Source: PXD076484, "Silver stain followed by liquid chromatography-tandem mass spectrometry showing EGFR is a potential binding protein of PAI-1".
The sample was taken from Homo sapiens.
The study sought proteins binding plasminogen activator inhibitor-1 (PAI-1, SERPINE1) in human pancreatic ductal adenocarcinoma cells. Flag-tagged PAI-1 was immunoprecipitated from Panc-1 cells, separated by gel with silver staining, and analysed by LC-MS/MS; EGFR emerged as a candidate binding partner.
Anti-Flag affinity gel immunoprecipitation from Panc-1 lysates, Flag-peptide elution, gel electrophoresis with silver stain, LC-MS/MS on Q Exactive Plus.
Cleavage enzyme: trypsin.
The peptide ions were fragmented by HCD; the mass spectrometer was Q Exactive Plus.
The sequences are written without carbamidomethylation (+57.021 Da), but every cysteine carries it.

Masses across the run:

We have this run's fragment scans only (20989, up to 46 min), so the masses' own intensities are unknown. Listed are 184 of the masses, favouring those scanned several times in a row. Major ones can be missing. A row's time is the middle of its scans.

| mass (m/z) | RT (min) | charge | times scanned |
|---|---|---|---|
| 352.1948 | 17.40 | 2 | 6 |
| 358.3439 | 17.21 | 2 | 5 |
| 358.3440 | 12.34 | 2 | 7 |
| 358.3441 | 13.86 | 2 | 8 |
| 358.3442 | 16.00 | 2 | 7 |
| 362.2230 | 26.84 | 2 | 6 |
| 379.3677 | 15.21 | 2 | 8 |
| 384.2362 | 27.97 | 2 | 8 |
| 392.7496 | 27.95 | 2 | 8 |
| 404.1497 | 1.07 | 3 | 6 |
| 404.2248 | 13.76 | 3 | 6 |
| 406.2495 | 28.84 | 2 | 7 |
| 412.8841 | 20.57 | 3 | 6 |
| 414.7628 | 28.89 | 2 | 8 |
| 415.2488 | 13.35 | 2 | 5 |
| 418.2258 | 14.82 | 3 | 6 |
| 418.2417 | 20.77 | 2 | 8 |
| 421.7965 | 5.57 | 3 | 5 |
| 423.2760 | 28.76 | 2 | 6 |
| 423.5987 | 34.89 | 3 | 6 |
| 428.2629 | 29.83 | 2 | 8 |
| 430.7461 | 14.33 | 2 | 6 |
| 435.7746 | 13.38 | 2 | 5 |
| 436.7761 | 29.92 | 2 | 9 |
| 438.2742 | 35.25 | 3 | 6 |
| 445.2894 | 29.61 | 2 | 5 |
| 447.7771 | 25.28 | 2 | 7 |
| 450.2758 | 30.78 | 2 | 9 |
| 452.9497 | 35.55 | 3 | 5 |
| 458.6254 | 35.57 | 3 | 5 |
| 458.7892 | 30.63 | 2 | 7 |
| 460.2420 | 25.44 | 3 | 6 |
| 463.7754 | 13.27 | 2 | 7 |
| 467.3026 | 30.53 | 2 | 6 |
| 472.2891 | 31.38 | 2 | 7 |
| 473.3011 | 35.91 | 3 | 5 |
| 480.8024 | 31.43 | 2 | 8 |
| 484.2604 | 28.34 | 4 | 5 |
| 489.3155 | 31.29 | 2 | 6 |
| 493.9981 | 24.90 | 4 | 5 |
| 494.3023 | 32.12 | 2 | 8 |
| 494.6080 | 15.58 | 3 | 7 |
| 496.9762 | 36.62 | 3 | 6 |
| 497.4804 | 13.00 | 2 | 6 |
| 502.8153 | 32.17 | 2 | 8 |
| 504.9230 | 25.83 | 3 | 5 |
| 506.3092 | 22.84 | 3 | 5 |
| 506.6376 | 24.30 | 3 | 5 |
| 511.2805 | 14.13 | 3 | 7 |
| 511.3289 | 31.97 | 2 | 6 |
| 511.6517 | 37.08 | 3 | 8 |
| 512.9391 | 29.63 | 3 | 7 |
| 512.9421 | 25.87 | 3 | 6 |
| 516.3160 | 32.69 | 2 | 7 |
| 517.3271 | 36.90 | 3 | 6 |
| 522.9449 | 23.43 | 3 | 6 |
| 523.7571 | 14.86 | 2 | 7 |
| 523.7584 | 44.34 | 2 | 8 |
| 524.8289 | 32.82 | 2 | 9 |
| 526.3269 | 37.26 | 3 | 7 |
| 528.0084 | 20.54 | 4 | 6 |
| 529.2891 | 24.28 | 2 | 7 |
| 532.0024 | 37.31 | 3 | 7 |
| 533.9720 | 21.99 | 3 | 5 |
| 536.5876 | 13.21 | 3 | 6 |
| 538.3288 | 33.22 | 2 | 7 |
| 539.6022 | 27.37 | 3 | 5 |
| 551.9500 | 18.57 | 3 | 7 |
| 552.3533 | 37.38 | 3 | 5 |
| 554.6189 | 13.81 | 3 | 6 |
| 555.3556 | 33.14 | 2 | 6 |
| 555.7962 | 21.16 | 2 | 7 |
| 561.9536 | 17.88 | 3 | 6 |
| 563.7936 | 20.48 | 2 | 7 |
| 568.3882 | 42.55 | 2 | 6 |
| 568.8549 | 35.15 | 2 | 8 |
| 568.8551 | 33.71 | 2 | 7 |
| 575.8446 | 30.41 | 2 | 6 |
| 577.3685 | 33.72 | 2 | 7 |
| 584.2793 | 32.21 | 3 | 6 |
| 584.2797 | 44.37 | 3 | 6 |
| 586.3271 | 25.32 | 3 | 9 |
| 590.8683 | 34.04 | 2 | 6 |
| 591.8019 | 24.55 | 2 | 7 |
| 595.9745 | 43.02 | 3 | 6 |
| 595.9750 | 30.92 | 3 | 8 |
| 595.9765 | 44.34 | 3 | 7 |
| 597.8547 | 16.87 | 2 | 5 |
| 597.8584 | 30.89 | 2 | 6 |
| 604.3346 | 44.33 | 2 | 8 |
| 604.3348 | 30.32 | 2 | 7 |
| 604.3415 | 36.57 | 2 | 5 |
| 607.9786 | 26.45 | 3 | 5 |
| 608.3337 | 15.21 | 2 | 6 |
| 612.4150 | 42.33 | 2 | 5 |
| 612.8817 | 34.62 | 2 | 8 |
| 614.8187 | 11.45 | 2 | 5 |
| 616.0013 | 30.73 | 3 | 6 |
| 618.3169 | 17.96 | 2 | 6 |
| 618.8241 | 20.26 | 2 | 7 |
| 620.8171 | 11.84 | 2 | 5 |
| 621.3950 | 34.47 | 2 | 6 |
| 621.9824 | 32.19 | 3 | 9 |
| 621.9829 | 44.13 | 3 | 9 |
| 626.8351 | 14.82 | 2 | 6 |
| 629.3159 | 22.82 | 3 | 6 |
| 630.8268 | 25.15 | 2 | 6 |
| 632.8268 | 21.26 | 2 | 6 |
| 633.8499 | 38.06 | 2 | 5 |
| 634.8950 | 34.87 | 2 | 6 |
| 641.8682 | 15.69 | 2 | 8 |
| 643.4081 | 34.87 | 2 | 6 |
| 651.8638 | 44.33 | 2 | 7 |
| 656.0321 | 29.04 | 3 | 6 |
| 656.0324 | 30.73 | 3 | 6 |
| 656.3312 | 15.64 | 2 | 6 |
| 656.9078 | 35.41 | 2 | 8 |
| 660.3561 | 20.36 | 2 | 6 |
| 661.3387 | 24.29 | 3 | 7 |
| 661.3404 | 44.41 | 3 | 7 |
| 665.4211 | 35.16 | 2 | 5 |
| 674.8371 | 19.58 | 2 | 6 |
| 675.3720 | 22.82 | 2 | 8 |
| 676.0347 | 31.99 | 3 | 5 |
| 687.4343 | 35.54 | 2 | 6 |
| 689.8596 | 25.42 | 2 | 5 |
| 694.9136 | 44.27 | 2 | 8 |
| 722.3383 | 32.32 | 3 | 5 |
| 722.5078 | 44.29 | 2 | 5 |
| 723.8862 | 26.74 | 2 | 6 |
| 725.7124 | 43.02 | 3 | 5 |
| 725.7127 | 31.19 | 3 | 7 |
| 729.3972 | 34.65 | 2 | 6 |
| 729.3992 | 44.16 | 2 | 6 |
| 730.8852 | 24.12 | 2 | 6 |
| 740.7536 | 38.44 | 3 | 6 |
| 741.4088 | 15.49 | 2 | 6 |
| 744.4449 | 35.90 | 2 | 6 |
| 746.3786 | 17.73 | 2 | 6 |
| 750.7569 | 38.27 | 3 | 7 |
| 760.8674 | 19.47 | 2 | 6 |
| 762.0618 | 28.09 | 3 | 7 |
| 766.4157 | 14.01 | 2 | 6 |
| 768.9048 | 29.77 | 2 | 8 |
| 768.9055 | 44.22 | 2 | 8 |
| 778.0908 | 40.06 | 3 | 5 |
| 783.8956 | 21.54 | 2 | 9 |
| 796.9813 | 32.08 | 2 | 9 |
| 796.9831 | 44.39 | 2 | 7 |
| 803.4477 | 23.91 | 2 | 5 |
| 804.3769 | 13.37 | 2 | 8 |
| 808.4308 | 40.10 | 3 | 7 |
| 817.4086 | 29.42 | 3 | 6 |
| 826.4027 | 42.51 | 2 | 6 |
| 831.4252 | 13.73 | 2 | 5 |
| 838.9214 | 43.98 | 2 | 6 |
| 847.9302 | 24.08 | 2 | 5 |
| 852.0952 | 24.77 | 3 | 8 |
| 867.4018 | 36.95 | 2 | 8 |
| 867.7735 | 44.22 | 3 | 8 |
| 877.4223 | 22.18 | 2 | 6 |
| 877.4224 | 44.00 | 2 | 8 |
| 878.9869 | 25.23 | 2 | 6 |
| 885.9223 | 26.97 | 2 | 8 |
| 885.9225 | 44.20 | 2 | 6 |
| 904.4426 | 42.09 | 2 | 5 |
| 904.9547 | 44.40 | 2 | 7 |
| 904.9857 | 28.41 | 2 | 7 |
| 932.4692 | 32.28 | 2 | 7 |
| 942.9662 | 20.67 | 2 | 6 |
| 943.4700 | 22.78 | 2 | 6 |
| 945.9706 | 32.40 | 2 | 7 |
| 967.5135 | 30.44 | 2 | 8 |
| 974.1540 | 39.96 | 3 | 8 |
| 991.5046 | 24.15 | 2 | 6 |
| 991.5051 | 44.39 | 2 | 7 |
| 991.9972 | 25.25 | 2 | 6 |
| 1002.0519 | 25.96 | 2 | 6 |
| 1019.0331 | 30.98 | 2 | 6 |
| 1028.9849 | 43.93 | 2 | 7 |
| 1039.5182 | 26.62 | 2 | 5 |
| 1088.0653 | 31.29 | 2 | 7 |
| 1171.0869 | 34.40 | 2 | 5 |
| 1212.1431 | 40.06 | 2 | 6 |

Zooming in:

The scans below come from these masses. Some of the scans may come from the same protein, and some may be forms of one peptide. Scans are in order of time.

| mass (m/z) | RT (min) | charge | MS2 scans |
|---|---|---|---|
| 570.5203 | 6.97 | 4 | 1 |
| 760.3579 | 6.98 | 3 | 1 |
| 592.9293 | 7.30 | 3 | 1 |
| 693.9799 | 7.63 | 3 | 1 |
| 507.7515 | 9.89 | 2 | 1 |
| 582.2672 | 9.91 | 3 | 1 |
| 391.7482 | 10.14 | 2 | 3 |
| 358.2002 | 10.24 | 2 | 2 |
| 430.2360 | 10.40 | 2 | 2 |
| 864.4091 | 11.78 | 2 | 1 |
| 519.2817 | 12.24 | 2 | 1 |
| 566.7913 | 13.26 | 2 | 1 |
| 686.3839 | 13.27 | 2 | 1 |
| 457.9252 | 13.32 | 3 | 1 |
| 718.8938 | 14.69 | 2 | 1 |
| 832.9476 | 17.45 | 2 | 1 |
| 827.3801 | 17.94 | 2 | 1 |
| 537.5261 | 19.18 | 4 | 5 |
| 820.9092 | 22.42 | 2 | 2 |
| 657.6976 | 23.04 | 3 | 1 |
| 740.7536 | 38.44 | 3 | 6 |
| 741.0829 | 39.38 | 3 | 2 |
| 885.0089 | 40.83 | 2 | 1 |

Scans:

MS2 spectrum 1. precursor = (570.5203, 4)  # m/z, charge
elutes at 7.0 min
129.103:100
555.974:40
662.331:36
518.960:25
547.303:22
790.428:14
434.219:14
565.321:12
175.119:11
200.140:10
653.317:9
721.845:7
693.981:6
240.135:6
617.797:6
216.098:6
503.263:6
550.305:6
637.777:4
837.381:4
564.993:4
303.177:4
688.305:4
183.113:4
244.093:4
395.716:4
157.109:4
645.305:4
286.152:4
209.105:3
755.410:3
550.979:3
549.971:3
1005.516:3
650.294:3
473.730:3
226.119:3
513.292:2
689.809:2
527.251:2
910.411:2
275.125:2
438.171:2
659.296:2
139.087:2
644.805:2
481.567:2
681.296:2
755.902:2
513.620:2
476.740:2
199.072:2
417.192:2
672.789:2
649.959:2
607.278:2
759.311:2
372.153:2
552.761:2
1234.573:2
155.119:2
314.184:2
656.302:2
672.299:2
Fragment ions:
ion	m/z
y1	175.119
y2	303.177
y3	434.219
y4	547.303
y5	662.331
y6	790.428
y6^2+	395.716
y8	1005.516
y8^2+	503.263
y11^2+	617.797
y12^2+	653.317
y13^2+	721.845
y13^3+	481.567
y14^3+	527.251
y18^3+	693.981
y19^4+	552.761
b2	200.140
b3	314.184
b7	837.381
b12^2+	637.777
b13^2+	681.296
y1-18	157.109
y2-17	286.152
y3-17	417.192
y5-17	645.305
y12-17^2+	644.805
y16-17^2+	910.411
b2-17	183.113
b13-17^2+	672.789
int. HA	209.105
int. SQ	216.098
int. NE	244.093
int. HH	275.125
int. NEQ	372.153
Peptide candidates:
1) AKNEQEHHAGGDSQKDIMQR (98%)
From: N-acetylgalactosaminyltransferase 7 (GALNT7, Q86SF2)

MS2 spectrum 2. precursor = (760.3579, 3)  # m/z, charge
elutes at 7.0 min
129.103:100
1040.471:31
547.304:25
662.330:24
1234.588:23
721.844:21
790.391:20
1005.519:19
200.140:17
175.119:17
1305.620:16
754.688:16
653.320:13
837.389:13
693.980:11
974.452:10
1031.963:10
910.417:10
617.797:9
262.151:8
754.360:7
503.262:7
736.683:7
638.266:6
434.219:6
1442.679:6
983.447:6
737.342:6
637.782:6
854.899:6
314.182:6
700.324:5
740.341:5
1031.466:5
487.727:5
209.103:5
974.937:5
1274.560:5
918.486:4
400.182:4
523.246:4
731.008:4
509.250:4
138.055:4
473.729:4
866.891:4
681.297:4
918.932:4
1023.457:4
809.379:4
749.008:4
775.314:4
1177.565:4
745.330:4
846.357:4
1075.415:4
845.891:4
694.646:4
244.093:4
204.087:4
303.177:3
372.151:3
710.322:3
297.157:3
Same neutral mass as scan 1, at another charge and at about the same time. Recurring here: that scan's y4, y5, y8, y8^2+, y11^2+, y12^2+, y13^2+ and y18^3+.
Fragment ions:
ion	m/z
y1	175.119
y2	303.177
y3	434.219
y4	547.304
y5	662.330
y7	918.486
y8	1005.519
y8^2+	503.262
y10	1177.565
y11	1234.588
y11^2+	617.797
y12	1305.620
y12^2+	653.320
y13	1442.679
y13^2+	721.844
y15^2+	854.899
y16^2+	918.932
y17^2+	983.447
y18^2+	1040.471
y18^3+	693.980
y19^3+	736.683
b2	200.140
b3	314.182
b6	700.324
b7	837.389
b8	974.452
b8^2+	487.727
b9^2+	523.246
b12	1274.560
b12^2+	637.782
b13^2+	681.297
b14^2+	745.330
b15^2+	809.379
b16^2+	866.891
y3-17^2+	209.103
y15-18^2+	845.891
y16-17^2+	910.417
y17-17^2+	974.937
y18-18^2+	1031.466
y18-17^2+	1031.963
b3-17	297.157
p-18^3+	754.360
p-17^3+	754.688
int. NE	244.093
int. NEQ	372.151
Peptide candidates:
1) AKNEQEHHAGGDSQKDIMQR (99%)
From: N-acetylgalactosaminyltransferase 7 (GALNT7, Q86SF2)

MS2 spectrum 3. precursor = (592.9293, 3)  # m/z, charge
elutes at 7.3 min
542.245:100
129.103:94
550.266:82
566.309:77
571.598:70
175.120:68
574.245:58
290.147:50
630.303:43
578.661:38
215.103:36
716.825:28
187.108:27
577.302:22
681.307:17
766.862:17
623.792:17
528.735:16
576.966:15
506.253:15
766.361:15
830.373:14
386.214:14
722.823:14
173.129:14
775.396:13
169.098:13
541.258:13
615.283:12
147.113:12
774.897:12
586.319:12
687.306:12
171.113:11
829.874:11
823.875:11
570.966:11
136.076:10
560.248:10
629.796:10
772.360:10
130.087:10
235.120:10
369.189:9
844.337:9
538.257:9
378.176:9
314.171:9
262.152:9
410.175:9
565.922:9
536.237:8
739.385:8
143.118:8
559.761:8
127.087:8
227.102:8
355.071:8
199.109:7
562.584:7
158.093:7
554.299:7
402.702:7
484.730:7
Fragment ions:
ion	m/z
y1	175.120
y3	386.214
y5	630.303
y10^2+	615.283
b6^2+	410.175
b9^2+	574.245
y1-17	158.093
y3-17	369.189
y5-64	566.309
p-64^3+	571.598
Peptide candidates:
1) M[+15.9949]REDRDVNDPM[+15.9949]PNR (90%)
From: N-acetylgalactosaminyltransferase 7 (GALNT7, Q86SF2)

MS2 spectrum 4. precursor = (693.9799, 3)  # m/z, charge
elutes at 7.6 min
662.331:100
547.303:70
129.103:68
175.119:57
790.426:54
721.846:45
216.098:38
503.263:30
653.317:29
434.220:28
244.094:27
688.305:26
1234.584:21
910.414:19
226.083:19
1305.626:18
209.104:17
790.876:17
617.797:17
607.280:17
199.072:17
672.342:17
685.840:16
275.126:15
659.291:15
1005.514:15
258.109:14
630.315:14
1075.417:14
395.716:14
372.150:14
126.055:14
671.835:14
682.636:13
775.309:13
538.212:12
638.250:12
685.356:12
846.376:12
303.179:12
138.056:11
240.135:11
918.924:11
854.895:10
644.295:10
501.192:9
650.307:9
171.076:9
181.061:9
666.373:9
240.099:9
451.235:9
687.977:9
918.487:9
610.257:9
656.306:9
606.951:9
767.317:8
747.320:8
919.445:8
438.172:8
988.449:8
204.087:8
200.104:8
Against scan 2, the neutral mass is about 199.13 Da lighter. Shared peaks include scan 2's y8^2+, y11, y11^2+, y12, y12^2+, y13^2+, y15^2+ and y16^2+. Shifted by that mass, divided by the ion's charge: that scan's b6 to 501.192 (b4 here), b7 to 638.250 (b5 here), b8 to 775.309 (b6 here), b12 to 1075.417 (b10 here), b12^2+ to 538.212 (b10^2+ here).
Fragment ions:
ion	m/z
y1	175.119
y2	303.179
y3	434.220
y4	547.303
y5	662.331
y6	790.426
y6^2+	395.716
y7	918.487
y8	1005.514
y8^2+	503.263
y11	1234.584
y11^2+	617.797
y12	1305.626
y12^2+	653.317
y13^2+	721.846
y15^2+	854.895
y16^2+	918.924
b2	244.094
b3	372.150
b4	501.192
b5	638.250
b6	775.309
b10	1075.417
b10^2+	538.212
b14^2+	767.317
y7-17^2+	451.235
y15-17^2+	846.376
y16-17^2+	910.414
b2-18	226.083
a2	216.098
a5	610.257
a6	747.320
p-18^3+	687.977
p-17^3+	688.305
int. HA	209.104
int. EQ-18	240.099
int. EQ	258.109
int. HH	275.126
Peptide candidates:
1) NEQEHHAGGDSQKDIMQR (99%)
From: N-acetylgalactosaminyltransferase 7 (GALNT7, Q86SF2)

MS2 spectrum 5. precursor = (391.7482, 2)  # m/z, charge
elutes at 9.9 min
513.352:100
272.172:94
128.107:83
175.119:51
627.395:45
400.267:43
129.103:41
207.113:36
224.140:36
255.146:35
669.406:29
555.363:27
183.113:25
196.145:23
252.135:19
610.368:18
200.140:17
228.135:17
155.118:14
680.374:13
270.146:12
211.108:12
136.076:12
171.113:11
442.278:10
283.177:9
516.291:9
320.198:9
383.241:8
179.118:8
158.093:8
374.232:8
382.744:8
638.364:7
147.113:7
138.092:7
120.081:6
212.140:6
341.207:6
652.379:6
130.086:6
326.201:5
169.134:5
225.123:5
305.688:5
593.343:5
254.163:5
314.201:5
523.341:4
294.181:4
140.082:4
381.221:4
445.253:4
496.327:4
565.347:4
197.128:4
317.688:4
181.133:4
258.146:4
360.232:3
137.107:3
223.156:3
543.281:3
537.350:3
Fragment ions:
ion	m/z
y1	175.119
y4	442.278
y5	555.363
y6	669.406
b2	228.135
y1-17	158.093
y6-17	652.379
b2-17	211.108
a2	200.140
p-18^2+	382.744
Peptide candidates:
1) LNLPGLR (45%)
2) LNLPGIR (45%)
The I/L forms fit the peaks equally well.
From: Vesicle transport protein GOT1B (GOLT1B, Q9Y3E0) (or a close relative)

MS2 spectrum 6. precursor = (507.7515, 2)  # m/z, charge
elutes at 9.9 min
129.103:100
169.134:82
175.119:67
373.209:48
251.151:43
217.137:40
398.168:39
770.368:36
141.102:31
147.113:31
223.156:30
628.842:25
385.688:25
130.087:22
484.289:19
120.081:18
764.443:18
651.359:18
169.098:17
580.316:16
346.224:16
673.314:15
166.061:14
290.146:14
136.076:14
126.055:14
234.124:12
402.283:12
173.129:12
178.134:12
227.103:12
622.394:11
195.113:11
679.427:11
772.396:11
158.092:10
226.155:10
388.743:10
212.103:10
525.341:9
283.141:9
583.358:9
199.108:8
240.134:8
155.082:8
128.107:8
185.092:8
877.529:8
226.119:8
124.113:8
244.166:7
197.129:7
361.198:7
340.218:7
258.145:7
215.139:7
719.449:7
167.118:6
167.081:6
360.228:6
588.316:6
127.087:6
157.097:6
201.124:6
Fragment ions:
ion	m/z
y1	147.113
y3	373.209
y6	673.314
y7	770.368
y7^2+	385.688
y1-18	129.103
y1-17	130.087
y2-18	258.145
a2	217.137
Peptide candidates:
1) LMPGQDPEK (99%)
From: Peptidyl-prolyl cis-trans isomerase FKBP10 (FKBP10, Q96AY3)

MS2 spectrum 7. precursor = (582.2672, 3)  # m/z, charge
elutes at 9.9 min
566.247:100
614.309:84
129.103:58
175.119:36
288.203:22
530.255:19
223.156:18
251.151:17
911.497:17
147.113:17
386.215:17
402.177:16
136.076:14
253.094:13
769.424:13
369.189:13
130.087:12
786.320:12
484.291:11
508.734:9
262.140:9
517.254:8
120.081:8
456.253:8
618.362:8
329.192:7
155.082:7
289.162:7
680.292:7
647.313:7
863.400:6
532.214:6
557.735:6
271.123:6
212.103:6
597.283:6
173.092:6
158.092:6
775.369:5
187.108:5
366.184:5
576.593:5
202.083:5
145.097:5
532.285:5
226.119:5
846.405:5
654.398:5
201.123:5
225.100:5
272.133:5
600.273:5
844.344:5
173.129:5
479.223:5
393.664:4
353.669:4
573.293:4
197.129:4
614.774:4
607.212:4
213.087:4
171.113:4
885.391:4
Fragment ions:
ion	m/z
y1	175.119
y2	289.162
y3	386.215
y4	517.254
y5	614.309
b4	532.214
b6^2+	402.177
b8^2+	508.734
b9^2+	566.247
b10^2+	614.774
b11^2+	680.292
y1-17	158.092
y2-17	272.133
y3-17	369.189
y5-17	597.283
b2-17	271.123
b6-17	786.320
b6-17^2+	393.664
b7-17	885.391
b9-17^2+	557.735
p-17^3+	576.593
int. PN	212.103
int. DP	213.087
Peptide candidates:
1) MREDRDVNDPMPNR (99%)
From: N-acetylgalactosaminyltransferase 7 (GALNT7, Q86SF2)

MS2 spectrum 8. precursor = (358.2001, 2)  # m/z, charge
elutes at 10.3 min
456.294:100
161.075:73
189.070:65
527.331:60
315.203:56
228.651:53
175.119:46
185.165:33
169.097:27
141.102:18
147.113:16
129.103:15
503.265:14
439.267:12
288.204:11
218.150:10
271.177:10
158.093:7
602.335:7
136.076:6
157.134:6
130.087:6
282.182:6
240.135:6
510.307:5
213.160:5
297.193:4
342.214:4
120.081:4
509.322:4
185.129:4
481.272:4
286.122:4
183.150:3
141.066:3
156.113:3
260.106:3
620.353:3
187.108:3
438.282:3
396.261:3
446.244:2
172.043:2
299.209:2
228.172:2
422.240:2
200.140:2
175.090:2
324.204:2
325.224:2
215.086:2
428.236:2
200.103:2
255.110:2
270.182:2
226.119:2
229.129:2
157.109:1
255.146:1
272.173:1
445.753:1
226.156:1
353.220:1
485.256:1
Fragment ions:
ion	m/z
y1	175.119
y2	288.204
y4	456.294
y4^2+	228.651
y5	527.331
b2	189.070
b3	260.106
y1-18	157.109
y1-17	158.093
y2-17	271.177
y3-17	342.214
y4-18	438.282
y4-17	439.267
y5-17	510.307
a2	161.075
int. AP-28	141.102
int. AL-28	157.134
int. AP	169.097
int. AL	185.129
int. APA	240.135
int. PAL	282.182
int. APAL	353.220
Peptide candidates:
1) GMAPALR (85%)
From: Plasminogen activator inhibitor 1 (SERPINE1, P05121)

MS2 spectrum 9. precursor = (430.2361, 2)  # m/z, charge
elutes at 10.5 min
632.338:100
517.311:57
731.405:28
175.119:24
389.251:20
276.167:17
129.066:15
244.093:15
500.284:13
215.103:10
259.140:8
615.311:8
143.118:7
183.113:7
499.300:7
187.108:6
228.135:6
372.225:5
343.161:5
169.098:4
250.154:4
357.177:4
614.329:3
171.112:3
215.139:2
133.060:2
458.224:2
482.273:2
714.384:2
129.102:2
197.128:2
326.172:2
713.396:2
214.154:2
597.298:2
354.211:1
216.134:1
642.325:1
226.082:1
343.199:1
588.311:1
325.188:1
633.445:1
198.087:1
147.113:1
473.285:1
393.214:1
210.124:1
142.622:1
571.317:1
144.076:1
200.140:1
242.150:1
Fragment ions:
ion	m/z
y1	175.119
y2	276.167
y3	389.251
y4	517.311
y5	632.338
y6	731.405
b2	129.066
b3	228.135
b4	343.161
y2-17	259.140
y3-17	372.225
y4-18	499.300
y4-17	500.284
y4-18^2+	250.154
y5-18	614.329
y5-17	615.311
y6-18	713.396
y6-17	714.384
y7-17^2+	393.214
b3-18	210.124
a3	200.140
int. AV-28	143.118
int. AV	171.112
int. VD-28	187.108
int. LT-18	197.128
int. QL-28	214.154
int. VD	215.103
int. LT	215.139
int. QL	242.150
int. DQ	244.093
int. QLT-18	325.188
int. QLT	343.199
int. DQL	357.177
int. DQLT	458.224
Peptide candidates:
1) GAVDQLTR (99%)
From: Plasminogen activator inhibitor 1 (SERPINE1, P05121)

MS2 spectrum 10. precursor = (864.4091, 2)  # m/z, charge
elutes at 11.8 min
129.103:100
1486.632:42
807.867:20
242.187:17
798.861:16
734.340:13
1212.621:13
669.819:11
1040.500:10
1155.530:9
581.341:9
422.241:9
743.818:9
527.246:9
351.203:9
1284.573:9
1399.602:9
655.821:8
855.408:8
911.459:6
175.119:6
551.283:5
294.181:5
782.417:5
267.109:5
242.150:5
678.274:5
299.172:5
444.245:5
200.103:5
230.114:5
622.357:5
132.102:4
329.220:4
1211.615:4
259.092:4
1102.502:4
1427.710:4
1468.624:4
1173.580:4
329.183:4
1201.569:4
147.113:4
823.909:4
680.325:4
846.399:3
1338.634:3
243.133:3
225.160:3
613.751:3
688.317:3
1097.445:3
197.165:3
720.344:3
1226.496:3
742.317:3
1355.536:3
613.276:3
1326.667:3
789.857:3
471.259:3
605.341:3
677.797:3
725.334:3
Fragment ions:
ion	m/z
y1	132.102
y4	527.246
y6	782.417
y7	911.459
y8	1040.500
y9	1155.530
y10	1284.573
y11	1399.602
y12	1486.632
y12^2+	743.818
y13^2+	807.867
b2	242.187
b3	329.220
b4	444.245
b6	688.317
b9	1102.502
b10	1201.569
b11	1338.634
b11^2+	669.819
b12^2+	734.340
b13^2+	798.861
y2-18	243.133
y12-18	1468.624
b2-17	225.160
b12-18^2+	725.334
b13-18^2+	789.857
a10	1173.580
p-18^2+	855.408
int. EE	259.092
int. HE	267.109
Peptide candidates:
1) LKSDEDEERVHEEL (99%)
From: Peptidyl-prolyl cis-trans isomerase FKBP10 (FKBP10, Q96AY3)

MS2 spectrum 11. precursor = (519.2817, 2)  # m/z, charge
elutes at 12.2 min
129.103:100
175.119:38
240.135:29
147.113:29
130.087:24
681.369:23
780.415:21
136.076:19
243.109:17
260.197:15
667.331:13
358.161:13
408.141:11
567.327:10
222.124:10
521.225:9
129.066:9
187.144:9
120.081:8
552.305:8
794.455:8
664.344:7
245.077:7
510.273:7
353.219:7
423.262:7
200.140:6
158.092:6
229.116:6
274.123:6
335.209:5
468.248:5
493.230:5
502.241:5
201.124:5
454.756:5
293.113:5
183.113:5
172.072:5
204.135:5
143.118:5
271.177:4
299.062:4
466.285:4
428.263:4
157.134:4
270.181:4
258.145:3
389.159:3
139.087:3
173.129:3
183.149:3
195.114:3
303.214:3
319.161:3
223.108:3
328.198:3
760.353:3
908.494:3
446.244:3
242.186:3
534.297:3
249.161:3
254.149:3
Fragment ions:
ion	m/z
y1	147.113
y2	260.197
y3	423.262
y4	552.305
y5	667.331
y6	780.415
y7^2+	454.756
b2	258.145
y1-18	129.103
y1-17	130.087
y2-18	242.186
y4-18	534.297
y7-17^2+	446.244
b2-18	240.135
b3-18	353.219
b4-18	468.248
b6-18	760.353
p-18^2+	510.273
int. LDE	358.161
int. DEY	408.141
int. LDEY	521.225
imm. Y	136.076
Peptide candidates:
1) EKLDEYIK (99%)
From: N-acetylgalactosaminyltransferase 7 (GALNT7, Q86SF2)

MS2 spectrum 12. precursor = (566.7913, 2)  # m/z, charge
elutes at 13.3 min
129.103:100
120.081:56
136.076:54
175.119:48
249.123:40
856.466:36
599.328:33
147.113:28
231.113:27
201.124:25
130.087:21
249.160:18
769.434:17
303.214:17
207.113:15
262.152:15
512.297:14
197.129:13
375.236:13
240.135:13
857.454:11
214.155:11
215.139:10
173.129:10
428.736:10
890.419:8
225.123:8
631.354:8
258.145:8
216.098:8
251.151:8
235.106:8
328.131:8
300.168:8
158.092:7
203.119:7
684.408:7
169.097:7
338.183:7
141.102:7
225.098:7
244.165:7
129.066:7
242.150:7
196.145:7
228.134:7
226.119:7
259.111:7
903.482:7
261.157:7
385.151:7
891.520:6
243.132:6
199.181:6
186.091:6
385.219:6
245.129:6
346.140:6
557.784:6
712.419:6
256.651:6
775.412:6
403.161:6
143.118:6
Fragment ions:
ion	m/z
y1	175.119
y2	262.152
y3	375.236
y4	512.297
y5	599.328
y5^2+	300.168
y6	712.419
y7	769.434
y7^2+	385.219
y8	856.466
y8^2+	428.736
y1-17	158.092
b2-18	259.111
b3-18	346.140
b4-18	403.161
a2	249.123
p-18^2+	557.784
int. SGL-18	240.135
int. SGL	258.145
int. LSH	338.183
imm. F	120.081
Peptide candidates:
1) EFSGLSHLSR (99%)
From: Transient receptor potential cation channel subfamily V member 2 (TRPV2, Q9Y5S1)

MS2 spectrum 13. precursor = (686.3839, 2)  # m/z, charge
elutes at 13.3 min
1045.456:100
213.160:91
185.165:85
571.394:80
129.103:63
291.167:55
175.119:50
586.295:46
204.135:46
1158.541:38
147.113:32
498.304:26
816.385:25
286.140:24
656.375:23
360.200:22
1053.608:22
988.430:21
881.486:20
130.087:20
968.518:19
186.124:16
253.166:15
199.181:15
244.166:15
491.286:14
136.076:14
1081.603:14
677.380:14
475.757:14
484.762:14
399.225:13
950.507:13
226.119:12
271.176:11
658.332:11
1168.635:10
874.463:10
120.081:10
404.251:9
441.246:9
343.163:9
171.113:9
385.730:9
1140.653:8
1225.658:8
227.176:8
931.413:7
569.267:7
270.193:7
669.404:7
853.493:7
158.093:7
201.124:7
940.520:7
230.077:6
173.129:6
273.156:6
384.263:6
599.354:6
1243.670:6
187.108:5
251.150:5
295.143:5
Fragment ions:
ion	m/z
y1	147.113
y2	204.135
y3	291.167
y4	404.251
y5	491.286
y9	874.463
b2	270.193
b4	498.304
b5	599.354
b6	656.375
b8	881.486
b8^2+	441.246
b9	968.518
b9^2+	484.762
b10	1081.603
b11	1168.635
b12	1225.658
y1-18	129.103
y1-17	130.087
y2-18	186.124
y2-17	187.108
y3-18	273.156
b2-17	253.166
b9-18	950.507
b9-18^2+	475.757
a8	853.493
a9	940.520
a10	1053.608
p-18^2+	677.380
Peptide candidates:
1) LRLDTGPQSLSGK (99%)
From: General transcription factor IIF subunit 1 (GTF2F1, P35269)

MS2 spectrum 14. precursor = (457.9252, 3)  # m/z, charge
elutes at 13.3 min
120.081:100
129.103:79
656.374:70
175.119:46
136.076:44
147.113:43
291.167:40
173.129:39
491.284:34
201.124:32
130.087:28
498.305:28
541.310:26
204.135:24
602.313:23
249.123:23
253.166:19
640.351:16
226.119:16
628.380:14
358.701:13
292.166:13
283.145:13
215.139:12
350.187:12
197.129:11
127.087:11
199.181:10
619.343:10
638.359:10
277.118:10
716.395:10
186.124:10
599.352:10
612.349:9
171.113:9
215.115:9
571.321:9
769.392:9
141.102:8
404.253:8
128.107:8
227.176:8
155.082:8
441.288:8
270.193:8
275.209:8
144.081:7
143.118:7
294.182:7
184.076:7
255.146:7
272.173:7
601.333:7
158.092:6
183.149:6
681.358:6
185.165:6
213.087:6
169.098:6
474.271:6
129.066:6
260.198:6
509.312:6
The same neutral mass as scan 13, at another charge and at about the same time. Shared peaks include scan 13's b4, b5, b6, y1, y2, y3, y4 and y5.
Fragment ions:
ion	m/z
y1	147.113
y2	204.135
y3	291.167
y4	404.253
y5	491.284
y6	619.343
y7	716.395
y7^2+	358.701
b2	270.193
b4	498.305
b5	599.352
b6	656.374
b10^2+	541.310
y1-18	129.103
y1-17	130.087
y2-18	186.124
y6-18	601.333
y6-17	602.313
y7-17^2+	350.187
b2-17	253.166
b2-17^2+	127.087
b6-18	638.359
a6	628.380
Peptide candidates:
1) LRLDTGPQSLSGK (99%)
From: General transcription factor IIF subunit 1 (GTF2F1, P35269)

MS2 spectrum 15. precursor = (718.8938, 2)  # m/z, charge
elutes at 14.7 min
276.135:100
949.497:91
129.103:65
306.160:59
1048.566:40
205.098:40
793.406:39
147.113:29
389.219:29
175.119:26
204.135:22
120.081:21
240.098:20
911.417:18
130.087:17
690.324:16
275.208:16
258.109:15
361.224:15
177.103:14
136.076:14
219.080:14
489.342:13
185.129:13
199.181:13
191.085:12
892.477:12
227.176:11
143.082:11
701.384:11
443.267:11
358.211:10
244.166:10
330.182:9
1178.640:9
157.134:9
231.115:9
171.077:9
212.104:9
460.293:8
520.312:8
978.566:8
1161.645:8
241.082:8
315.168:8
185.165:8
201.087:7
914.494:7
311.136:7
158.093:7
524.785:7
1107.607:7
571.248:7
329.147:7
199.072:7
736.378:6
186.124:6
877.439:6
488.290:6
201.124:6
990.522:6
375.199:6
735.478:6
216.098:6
Fragment ions:
ion	m/z
y1	147.113
y2	275.208
y5	520.312
y7	736.378
y8	793.406
y9	892.477
y10	949.497
y11	1048.566
y11^2+	524.785
y12	1161.645
b2	205.098
b3	276.135
b4	389.219
b5	488.290
y1-18	129.103
y1-17	130.087
a2	177.103
a4	361.224
a5	460.293
int. AL-28	157.134
int. AL	185.129
int. EA	201.087
imm. F	120.081
Peptide candidates:
1) GFALVGVGSEASSKK (99%)
From: Cleavage and polyadenylation specificity factor subunit 6 (CPSF6, Q16630)

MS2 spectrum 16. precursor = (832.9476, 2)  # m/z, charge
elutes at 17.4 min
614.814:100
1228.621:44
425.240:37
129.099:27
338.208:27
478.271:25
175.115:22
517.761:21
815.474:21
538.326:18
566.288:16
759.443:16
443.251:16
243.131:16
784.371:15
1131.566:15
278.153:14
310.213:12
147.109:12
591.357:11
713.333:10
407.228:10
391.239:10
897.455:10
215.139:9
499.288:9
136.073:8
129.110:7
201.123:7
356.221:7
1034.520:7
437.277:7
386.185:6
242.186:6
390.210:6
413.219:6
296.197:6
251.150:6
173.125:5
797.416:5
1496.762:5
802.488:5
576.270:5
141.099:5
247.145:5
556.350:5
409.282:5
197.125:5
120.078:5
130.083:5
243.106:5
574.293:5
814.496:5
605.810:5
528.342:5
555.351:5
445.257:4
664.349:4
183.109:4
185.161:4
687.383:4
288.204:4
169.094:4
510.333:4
Fragment ions:
ion	m/z
y4	390.210
y6	576.270
y7	713.333
y8	784.371
y9	897.455
y10	1034.520
y10^2+	517.761
y11	1131.566
y11^2+	566.288
y12	1228.621
y12^2+	614.814
y13^2+	664.349
b3	338.208
b4	437.277
y12-18^2+	605.810
a3	310.213
a4	409.282
int. HL	251.150
int. PPHL	445.257
Peptide candidates:
1) [-17.0265]-QLIVPPHLAHGESGAR (99%)
From: Peptidyl-prolyl cis-trans isomerase FKBP10 (FKBP10, Q96AY3)

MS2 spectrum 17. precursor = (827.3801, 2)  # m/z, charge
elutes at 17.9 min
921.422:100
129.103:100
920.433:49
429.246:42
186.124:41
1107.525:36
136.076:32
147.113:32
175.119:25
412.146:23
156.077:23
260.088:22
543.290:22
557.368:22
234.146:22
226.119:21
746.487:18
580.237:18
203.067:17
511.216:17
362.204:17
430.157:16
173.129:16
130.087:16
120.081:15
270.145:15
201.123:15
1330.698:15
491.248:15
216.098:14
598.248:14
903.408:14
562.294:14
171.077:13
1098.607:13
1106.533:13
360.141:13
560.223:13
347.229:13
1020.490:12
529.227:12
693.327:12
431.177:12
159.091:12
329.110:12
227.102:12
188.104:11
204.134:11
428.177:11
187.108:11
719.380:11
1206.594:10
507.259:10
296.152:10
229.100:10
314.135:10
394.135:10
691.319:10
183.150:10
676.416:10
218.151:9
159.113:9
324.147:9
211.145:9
Fragment ions:
ion	m/z
y1	147.113
y3	362.204
y4	491.248
y5	562.294
y6	693.327
y8	921.422
y9	1020.490
y10	1107.525
y11	1206.594
b2	203.067
b3	260.088
y1-18	129.103
y1-17	130.087
y8-18	903.408
b4-18	329.110
b5-18	430.157
b6-18	529.227
int. PMM	360.141
int. PMMA	431.177
int. PMMAQ[+0.9840]	560.223
Peptide candidates:
1) SDGSTVSVPMMAQ[+0.9840]TNK (90%)
2) SDGSTVSVPMMAQTN[+0.9840]K (10%)
Positional isomers that this scan does not fully resolve.
From: Plasminogen activator inhibitor 1 (SERPINE1, P05121)

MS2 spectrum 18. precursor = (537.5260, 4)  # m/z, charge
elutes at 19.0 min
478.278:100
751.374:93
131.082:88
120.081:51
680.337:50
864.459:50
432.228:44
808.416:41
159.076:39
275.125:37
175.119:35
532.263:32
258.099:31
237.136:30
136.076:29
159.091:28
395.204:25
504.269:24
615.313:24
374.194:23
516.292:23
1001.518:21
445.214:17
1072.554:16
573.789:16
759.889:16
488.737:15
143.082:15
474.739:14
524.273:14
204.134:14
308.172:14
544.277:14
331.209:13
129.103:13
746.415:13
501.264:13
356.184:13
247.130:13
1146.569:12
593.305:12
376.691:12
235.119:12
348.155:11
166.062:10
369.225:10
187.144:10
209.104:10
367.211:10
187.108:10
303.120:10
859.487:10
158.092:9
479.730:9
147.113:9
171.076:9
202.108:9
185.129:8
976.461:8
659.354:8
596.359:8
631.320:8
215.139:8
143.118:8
Fragment ions:
ion	m/z
y1	175.119
y3	331.209
y4	478.278
y5	593.305
y6	680.337
y7	751.374
y8	864.459
y9	1001.518
y9^2+	501.264
y10	1072.554
y14^2+	759.889
y15^2+	808.416
b2	159.076
b4	395.204
b5	532.263
b9	976.461
b9^2+	488.737
b11	1146.569
b11^2+	573.789
y1-17	158.092
b9-18^2+	479.730
a2	131.082
a4	367.211
a5	504.269
int. LA	185.129
int. AH	209.104
int. HP	235.119
int. VH	237.136
int. HH-28	247.130
int. HH	275.125
int. AVH	308.172
int. PSY	348.155
int. VHH	374.194
int. PPSYV	544.277
int. PPSYVA	615.313
imm. F	120.081
imm. Y	136.076
Peptide candidates:
1) SAVHHPPSYVAHLASDFGVR (99%)
From: Plasminogen activator inhibitor 1 (SERPINE1, P05121)

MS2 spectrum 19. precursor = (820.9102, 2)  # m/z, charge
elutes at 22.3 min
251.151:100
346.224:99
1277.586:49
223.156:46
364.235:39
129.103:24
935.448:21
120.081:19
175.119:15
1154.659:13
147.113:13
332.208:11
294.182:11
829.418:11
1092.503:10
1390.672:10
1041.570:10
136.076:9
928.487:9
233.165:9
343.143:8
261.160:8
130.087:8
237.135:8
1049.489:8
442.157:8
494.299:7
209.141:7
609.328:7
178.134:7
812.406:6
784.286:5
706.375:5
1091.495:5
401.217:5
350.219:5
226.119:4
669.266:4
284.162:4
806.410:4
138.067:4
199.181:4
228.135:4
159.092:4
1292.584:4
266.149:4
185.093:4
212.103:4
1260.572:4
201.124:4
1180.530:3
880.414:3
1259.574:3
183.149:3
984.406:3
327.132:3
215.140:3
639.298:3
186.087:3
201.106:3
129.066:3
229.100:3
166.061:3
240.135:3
Fragment ions:
ion	m/z
y1	147.113
y2	294.182
y4	494.299
y5	609.328
y8	935.448
y9	1049.489
y10	1180.530
y11	1277.586
y11^2+	639.298
y12	1390.672
b2	251.151
b3	364.235
b6	706.375
y1-18	129.103
y1-17	130.087
y11-18	1259.574
b3-18	346.224
a2	223.156
int. PM-28	201.106
int. SL	201.124
int. NP	212.103
int. PM	229.100
int. LF-28	233.165
int. LF	261.160
int. PND	327.132
int. PMN	343.143
int. PNDD	442.157
int. PMNPND	669.266
imm. F	120.081
y11-18 13C	1260.572
Peptide candidates:
1) HLIPMNPNDDSLFK (99%)
From: Plastin-1 (PLS1, Q14651)

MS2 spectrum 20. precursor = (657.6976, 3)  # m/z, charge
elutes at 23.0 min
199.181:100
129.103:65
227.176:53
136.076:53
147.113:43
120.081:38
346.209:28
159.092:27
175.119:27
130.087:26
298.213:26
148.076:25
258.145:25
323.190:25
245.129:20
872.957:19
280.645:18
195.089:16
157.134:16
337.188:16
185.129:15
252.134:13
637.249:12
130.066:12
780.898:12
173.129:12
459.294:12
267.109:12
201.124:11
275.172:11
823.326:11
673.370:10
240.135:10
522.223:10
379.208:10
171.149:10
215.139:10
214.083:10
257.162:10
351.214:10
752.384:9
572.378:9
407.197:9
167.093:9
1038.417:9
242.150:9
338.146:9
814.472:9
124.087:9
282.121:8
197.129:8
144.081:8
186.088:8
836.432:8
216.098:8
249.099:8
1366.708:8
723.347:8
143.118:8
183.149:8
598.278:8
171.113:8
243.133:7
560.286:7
Fragment ions:
ion	m/z
y1	147.113
y2	275.172
y3	346.209
y4	459.294
y5	572.378
y12	1366.708
y13^2+	752.384
y14^2+	780.898
y16^2+	872.957
b2	227.176
b3	298.213
y1-18	129.103
y1-17	130.087
y2-18	257.162
y2-17	258.145
a2	199.181
int. ALG	242.150
int. GHS	282.121
int. ALGH	379.208
imm. F	120.081
Peptide candidates:
1) IIALGHSGFEMDKLIAQK (99%)
From: 5'-nucleotidase (NT5E, P21589)

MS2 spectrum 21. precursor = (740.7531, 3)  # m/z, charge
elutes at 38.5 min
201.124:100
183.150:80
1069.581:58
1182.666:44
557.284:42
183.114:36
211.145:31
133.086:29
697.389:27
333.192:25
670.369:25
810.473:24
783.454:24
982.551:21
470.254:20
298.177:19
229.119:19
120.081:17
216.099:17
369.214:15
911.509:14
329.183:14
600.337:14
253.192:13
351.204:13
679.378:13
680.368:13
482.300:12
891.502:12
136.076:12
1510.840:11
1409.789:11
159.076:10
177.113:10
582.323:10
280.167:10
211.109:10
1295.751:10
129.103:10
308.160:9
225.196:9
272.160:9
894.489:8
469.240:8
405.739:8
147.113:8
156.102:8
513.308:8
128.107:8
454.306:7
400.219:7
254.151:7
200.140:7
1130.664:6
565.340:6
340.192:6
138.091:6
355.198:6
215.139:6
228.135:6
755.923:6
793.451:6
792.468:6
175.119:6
Fragment ions:
ion	m/z
y1	147.113
y2	333.192
y3	470.254
y4	557.284
y5	670.369
y6	783.454
y7	911.509
y8	982.551
y9	1069.581
y10	1182.666
y11	1295.751
y12	1409.789
y13	1510.840
y13^2+	755.923
y16^2+	891.502
b2	229.119
y1-18	129.103
y7-17	894.489
b2-18	211.109
b3-18	308.160
b8-18	793.451
a2	201.124
a3	298.177
int. SA	159.076
int. PL-28	183.150
int. NI-28	200.140
int. PL	211.145
int. LT	215.139
int. TN	216.099
int. NI	228.135
int. LSA-18	254.151
int. LSA	272.160
int. LTN	329.183
int. PLSA	369.214
int. ALTN	400.219
int. PLSAL	482.300
Peptide candidates:
1) EVPLSALTNILSAQLISHWK (99%)
From: Plasminogen activator inhibitor 1 (SERPINE1, P05121)

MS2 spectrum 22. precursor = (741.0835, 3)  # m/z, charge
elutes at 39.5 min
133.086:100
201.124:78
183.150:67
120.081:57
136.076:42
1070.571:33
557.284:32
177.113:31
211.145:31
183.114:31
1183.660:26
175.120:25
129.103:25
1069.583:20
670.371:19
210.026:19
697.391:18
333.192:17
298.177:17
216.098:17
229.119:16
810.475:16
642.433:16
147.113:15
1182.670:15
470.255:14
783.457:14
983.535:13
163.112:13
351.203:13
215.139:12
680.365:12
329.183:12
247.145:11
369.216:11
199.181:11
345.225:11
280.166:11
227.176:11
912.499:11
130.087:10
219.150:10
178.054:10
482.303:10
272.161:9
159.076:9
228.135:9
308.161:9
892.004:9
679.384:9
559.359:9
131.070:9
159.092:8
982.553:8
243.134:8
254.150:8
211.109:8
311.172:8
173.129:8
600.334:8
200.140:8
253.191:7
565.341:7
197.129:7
Relative to scan 21, the neutral mass is about 0.99 Da heavier. The peaks in common include scan 21's b2, y1, y2, y3, y4, y5 and y6. Moved by the same mass, divided by the ion's charge: scan 21's y7 to 912.499, y8 to 983.535, y9 to 1070.571, y10 to 1183.660, y16^2+ to 892.004.
Fragment ions:
ion	m/z
y1	147.113
y2	333.192
y3	470.255
y4	557.284
y5	670.371
y6	783.457
y7	912.499
y8	983.535
y9	1070.571
y10	1183.660
y16^2+	892.004
b2	229.119
y1-18	129.103
y1-17	130.087
y12-17^2+	697.391
b2-18	211.109
b3-18	308.161
a2	201.124
a3	298.177
int. LSA-18	254.150
int. LSA	272.161
int. LTN-18	311.172
int. LTN	329.183
int. PLSA	369.216
int. PLSAL	482.303
imm. W	159.092
Peptide candidates:
1) EVPLSALTNILSAQ[+0.9840]LISHWK (85%)
2) EVPLSALTN[+0.9840]ILSAQLISHWK (10%)
Positional isomers that this scan does not fully resolve.
From: Plasminogen activator inhibitor 1 (SERPINE1, P05121)

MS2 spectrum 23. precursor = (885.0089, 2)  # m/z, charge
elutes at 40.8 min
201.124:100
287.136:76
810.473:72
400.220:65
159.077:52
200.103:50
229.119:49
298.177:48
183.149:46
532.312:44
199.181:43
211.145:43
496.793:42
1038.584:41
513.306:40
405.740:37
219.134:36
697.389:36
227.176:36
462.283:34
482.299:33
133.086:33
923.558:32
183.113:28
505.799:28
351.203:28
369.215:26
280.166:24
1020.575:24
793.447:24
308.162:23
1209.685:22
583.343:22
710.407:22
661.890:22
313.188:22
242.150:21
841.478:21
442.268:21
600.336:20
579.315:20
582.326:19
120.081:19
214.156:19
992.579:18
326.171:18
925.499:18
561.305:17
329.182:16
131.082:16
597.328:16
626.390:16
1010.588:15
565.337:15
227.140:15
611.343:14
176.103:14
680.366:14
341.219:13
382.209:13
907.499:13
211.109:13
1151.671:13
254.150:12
Fragment ions:
ion	m/z
y2	219.134
b2	229.119
b3	326.171
b6	597.328
b7	710.407
b9	925.499
b10	1038.584
b11	1151.671
y4-18	442.268
y5-18	513.306
y6-18	600.336
b2-18	211.109
b3-18	308.162
b6-18	579.315
b8-18	793.447
b9-18	907.499
b10-18	1020.575
a2	201.124
a3	298.177
a10	1010.588
int. SAQ	287.136
int. AQL	313.188
int. LTN	329.182
int. NIL	341.219
int. PLSA	369.215
int. ALTN	400.220
int. PLSAL	482.299
int. PLSALT	583.343
Peptide candidates:
1) EVPLSALTNILSAQLIS (99%)
From: Plasminogen activator inhibitor 1 (SERPINE1, P05121)

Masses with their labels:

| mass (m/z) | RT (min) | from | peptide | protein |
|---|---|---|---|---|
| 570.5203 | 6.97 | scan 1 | AKNEQEHHAGGDSQKDIMQR | GALNT7 |
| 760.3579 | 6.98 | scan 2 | AKNEQEHHAGGDSQKDIMQR | GALNT7 |
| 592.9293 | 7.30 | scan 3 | M[+15.9949]REDRDVNDPM[+15.9949]PNR | GALNT7 |
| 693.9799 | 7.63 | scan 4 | NEQEHHAGGDSQKDIMQR | GALNT7 |
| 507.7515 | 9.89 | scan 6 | LMPGQDPEK | FKBP10 |
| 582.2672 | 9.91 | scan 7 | MREDRDVNDPMPNR | GALNT7 |
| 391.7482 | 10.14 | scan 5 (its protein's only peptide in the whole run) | LNLPGLR (I or L uncertain) | GOLT1B (or a close relative) (rests on one peptide) |
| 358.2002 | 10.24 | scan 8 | GMAPALR | SERPINE1 |
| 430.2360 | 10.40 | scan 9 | GAVDQLTR | SERPINE1 |
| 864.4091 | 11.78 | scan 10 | LKSDEDEERVHEEL | FKBP10 |
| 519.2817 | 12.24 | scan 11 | EKLDEYIK | GALNT7 |
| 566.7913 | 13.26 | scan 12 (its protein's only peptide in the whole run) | EFSGLSHLSR | TRPV2 (rests on one peptide) |
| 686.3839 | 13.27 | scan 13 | LRLDTGPQSLSGK | GTF2F1 |
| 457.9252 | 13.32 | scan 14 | LRLDTGPQSLSGK | GTF2F1 |
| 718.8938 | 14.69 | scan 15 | GFALVGVGSEASSKK | CPSF6 |
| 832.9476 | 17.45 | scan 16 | [-17.0265]-QLIVPPHLAHGESGAR | FKBP10 |
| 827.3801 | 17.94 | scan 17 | SDGSTVSVPMMAQ[+0.9840]TNK (site uncertain) | SERPINE1 |
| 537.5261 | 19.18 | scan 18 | SAVHHPPSYVAHLASDFGVR | SERPINE1 |
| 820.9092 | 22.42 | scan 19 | HLIPMNPNDDSLFK | PLS1 |
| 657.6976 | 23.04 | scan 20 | IIALGHSGFEMDKLIAQK | NT5E |
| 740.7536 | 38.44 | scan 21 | EVPLSALTNILSAQLISHWK | SERPINE1 |
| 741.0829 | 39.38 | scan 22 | EVPLSALTNILSAQ[+0.9840]LISHWK (site uncertain) | SERPINE1 |
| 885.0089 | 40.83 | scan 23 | EVPLSALTNILSAQLIS | SERPINE1 |

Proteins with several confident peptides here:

- Scans 1, 2, 3, 4, 7 and 11: 4 peptides of N-acetylgalactosaminyltransferase 7 (GALNT7, Q86SF2). These scans cover residues 41-54, 91-110 and 256-263 of its 657 residues.
- Scans 6, 10 and 16: 3 peptides of Peptidyl-prolyl cis-trans isomerase FKBP10 (FKBP10, Q96AY3). These scans cover residues 453-468, 537-545 and 569-582 of its 582 residues.
- Scans 8, 9, 17, 18, 21, 22 and 23: 6 peptides of Plasminogen activator inhibitor 1 (SERPINE1, P05121). These scans cover residues 22-41, 93-99, 178-185, 215-230 and 267-286 of its 402 residues.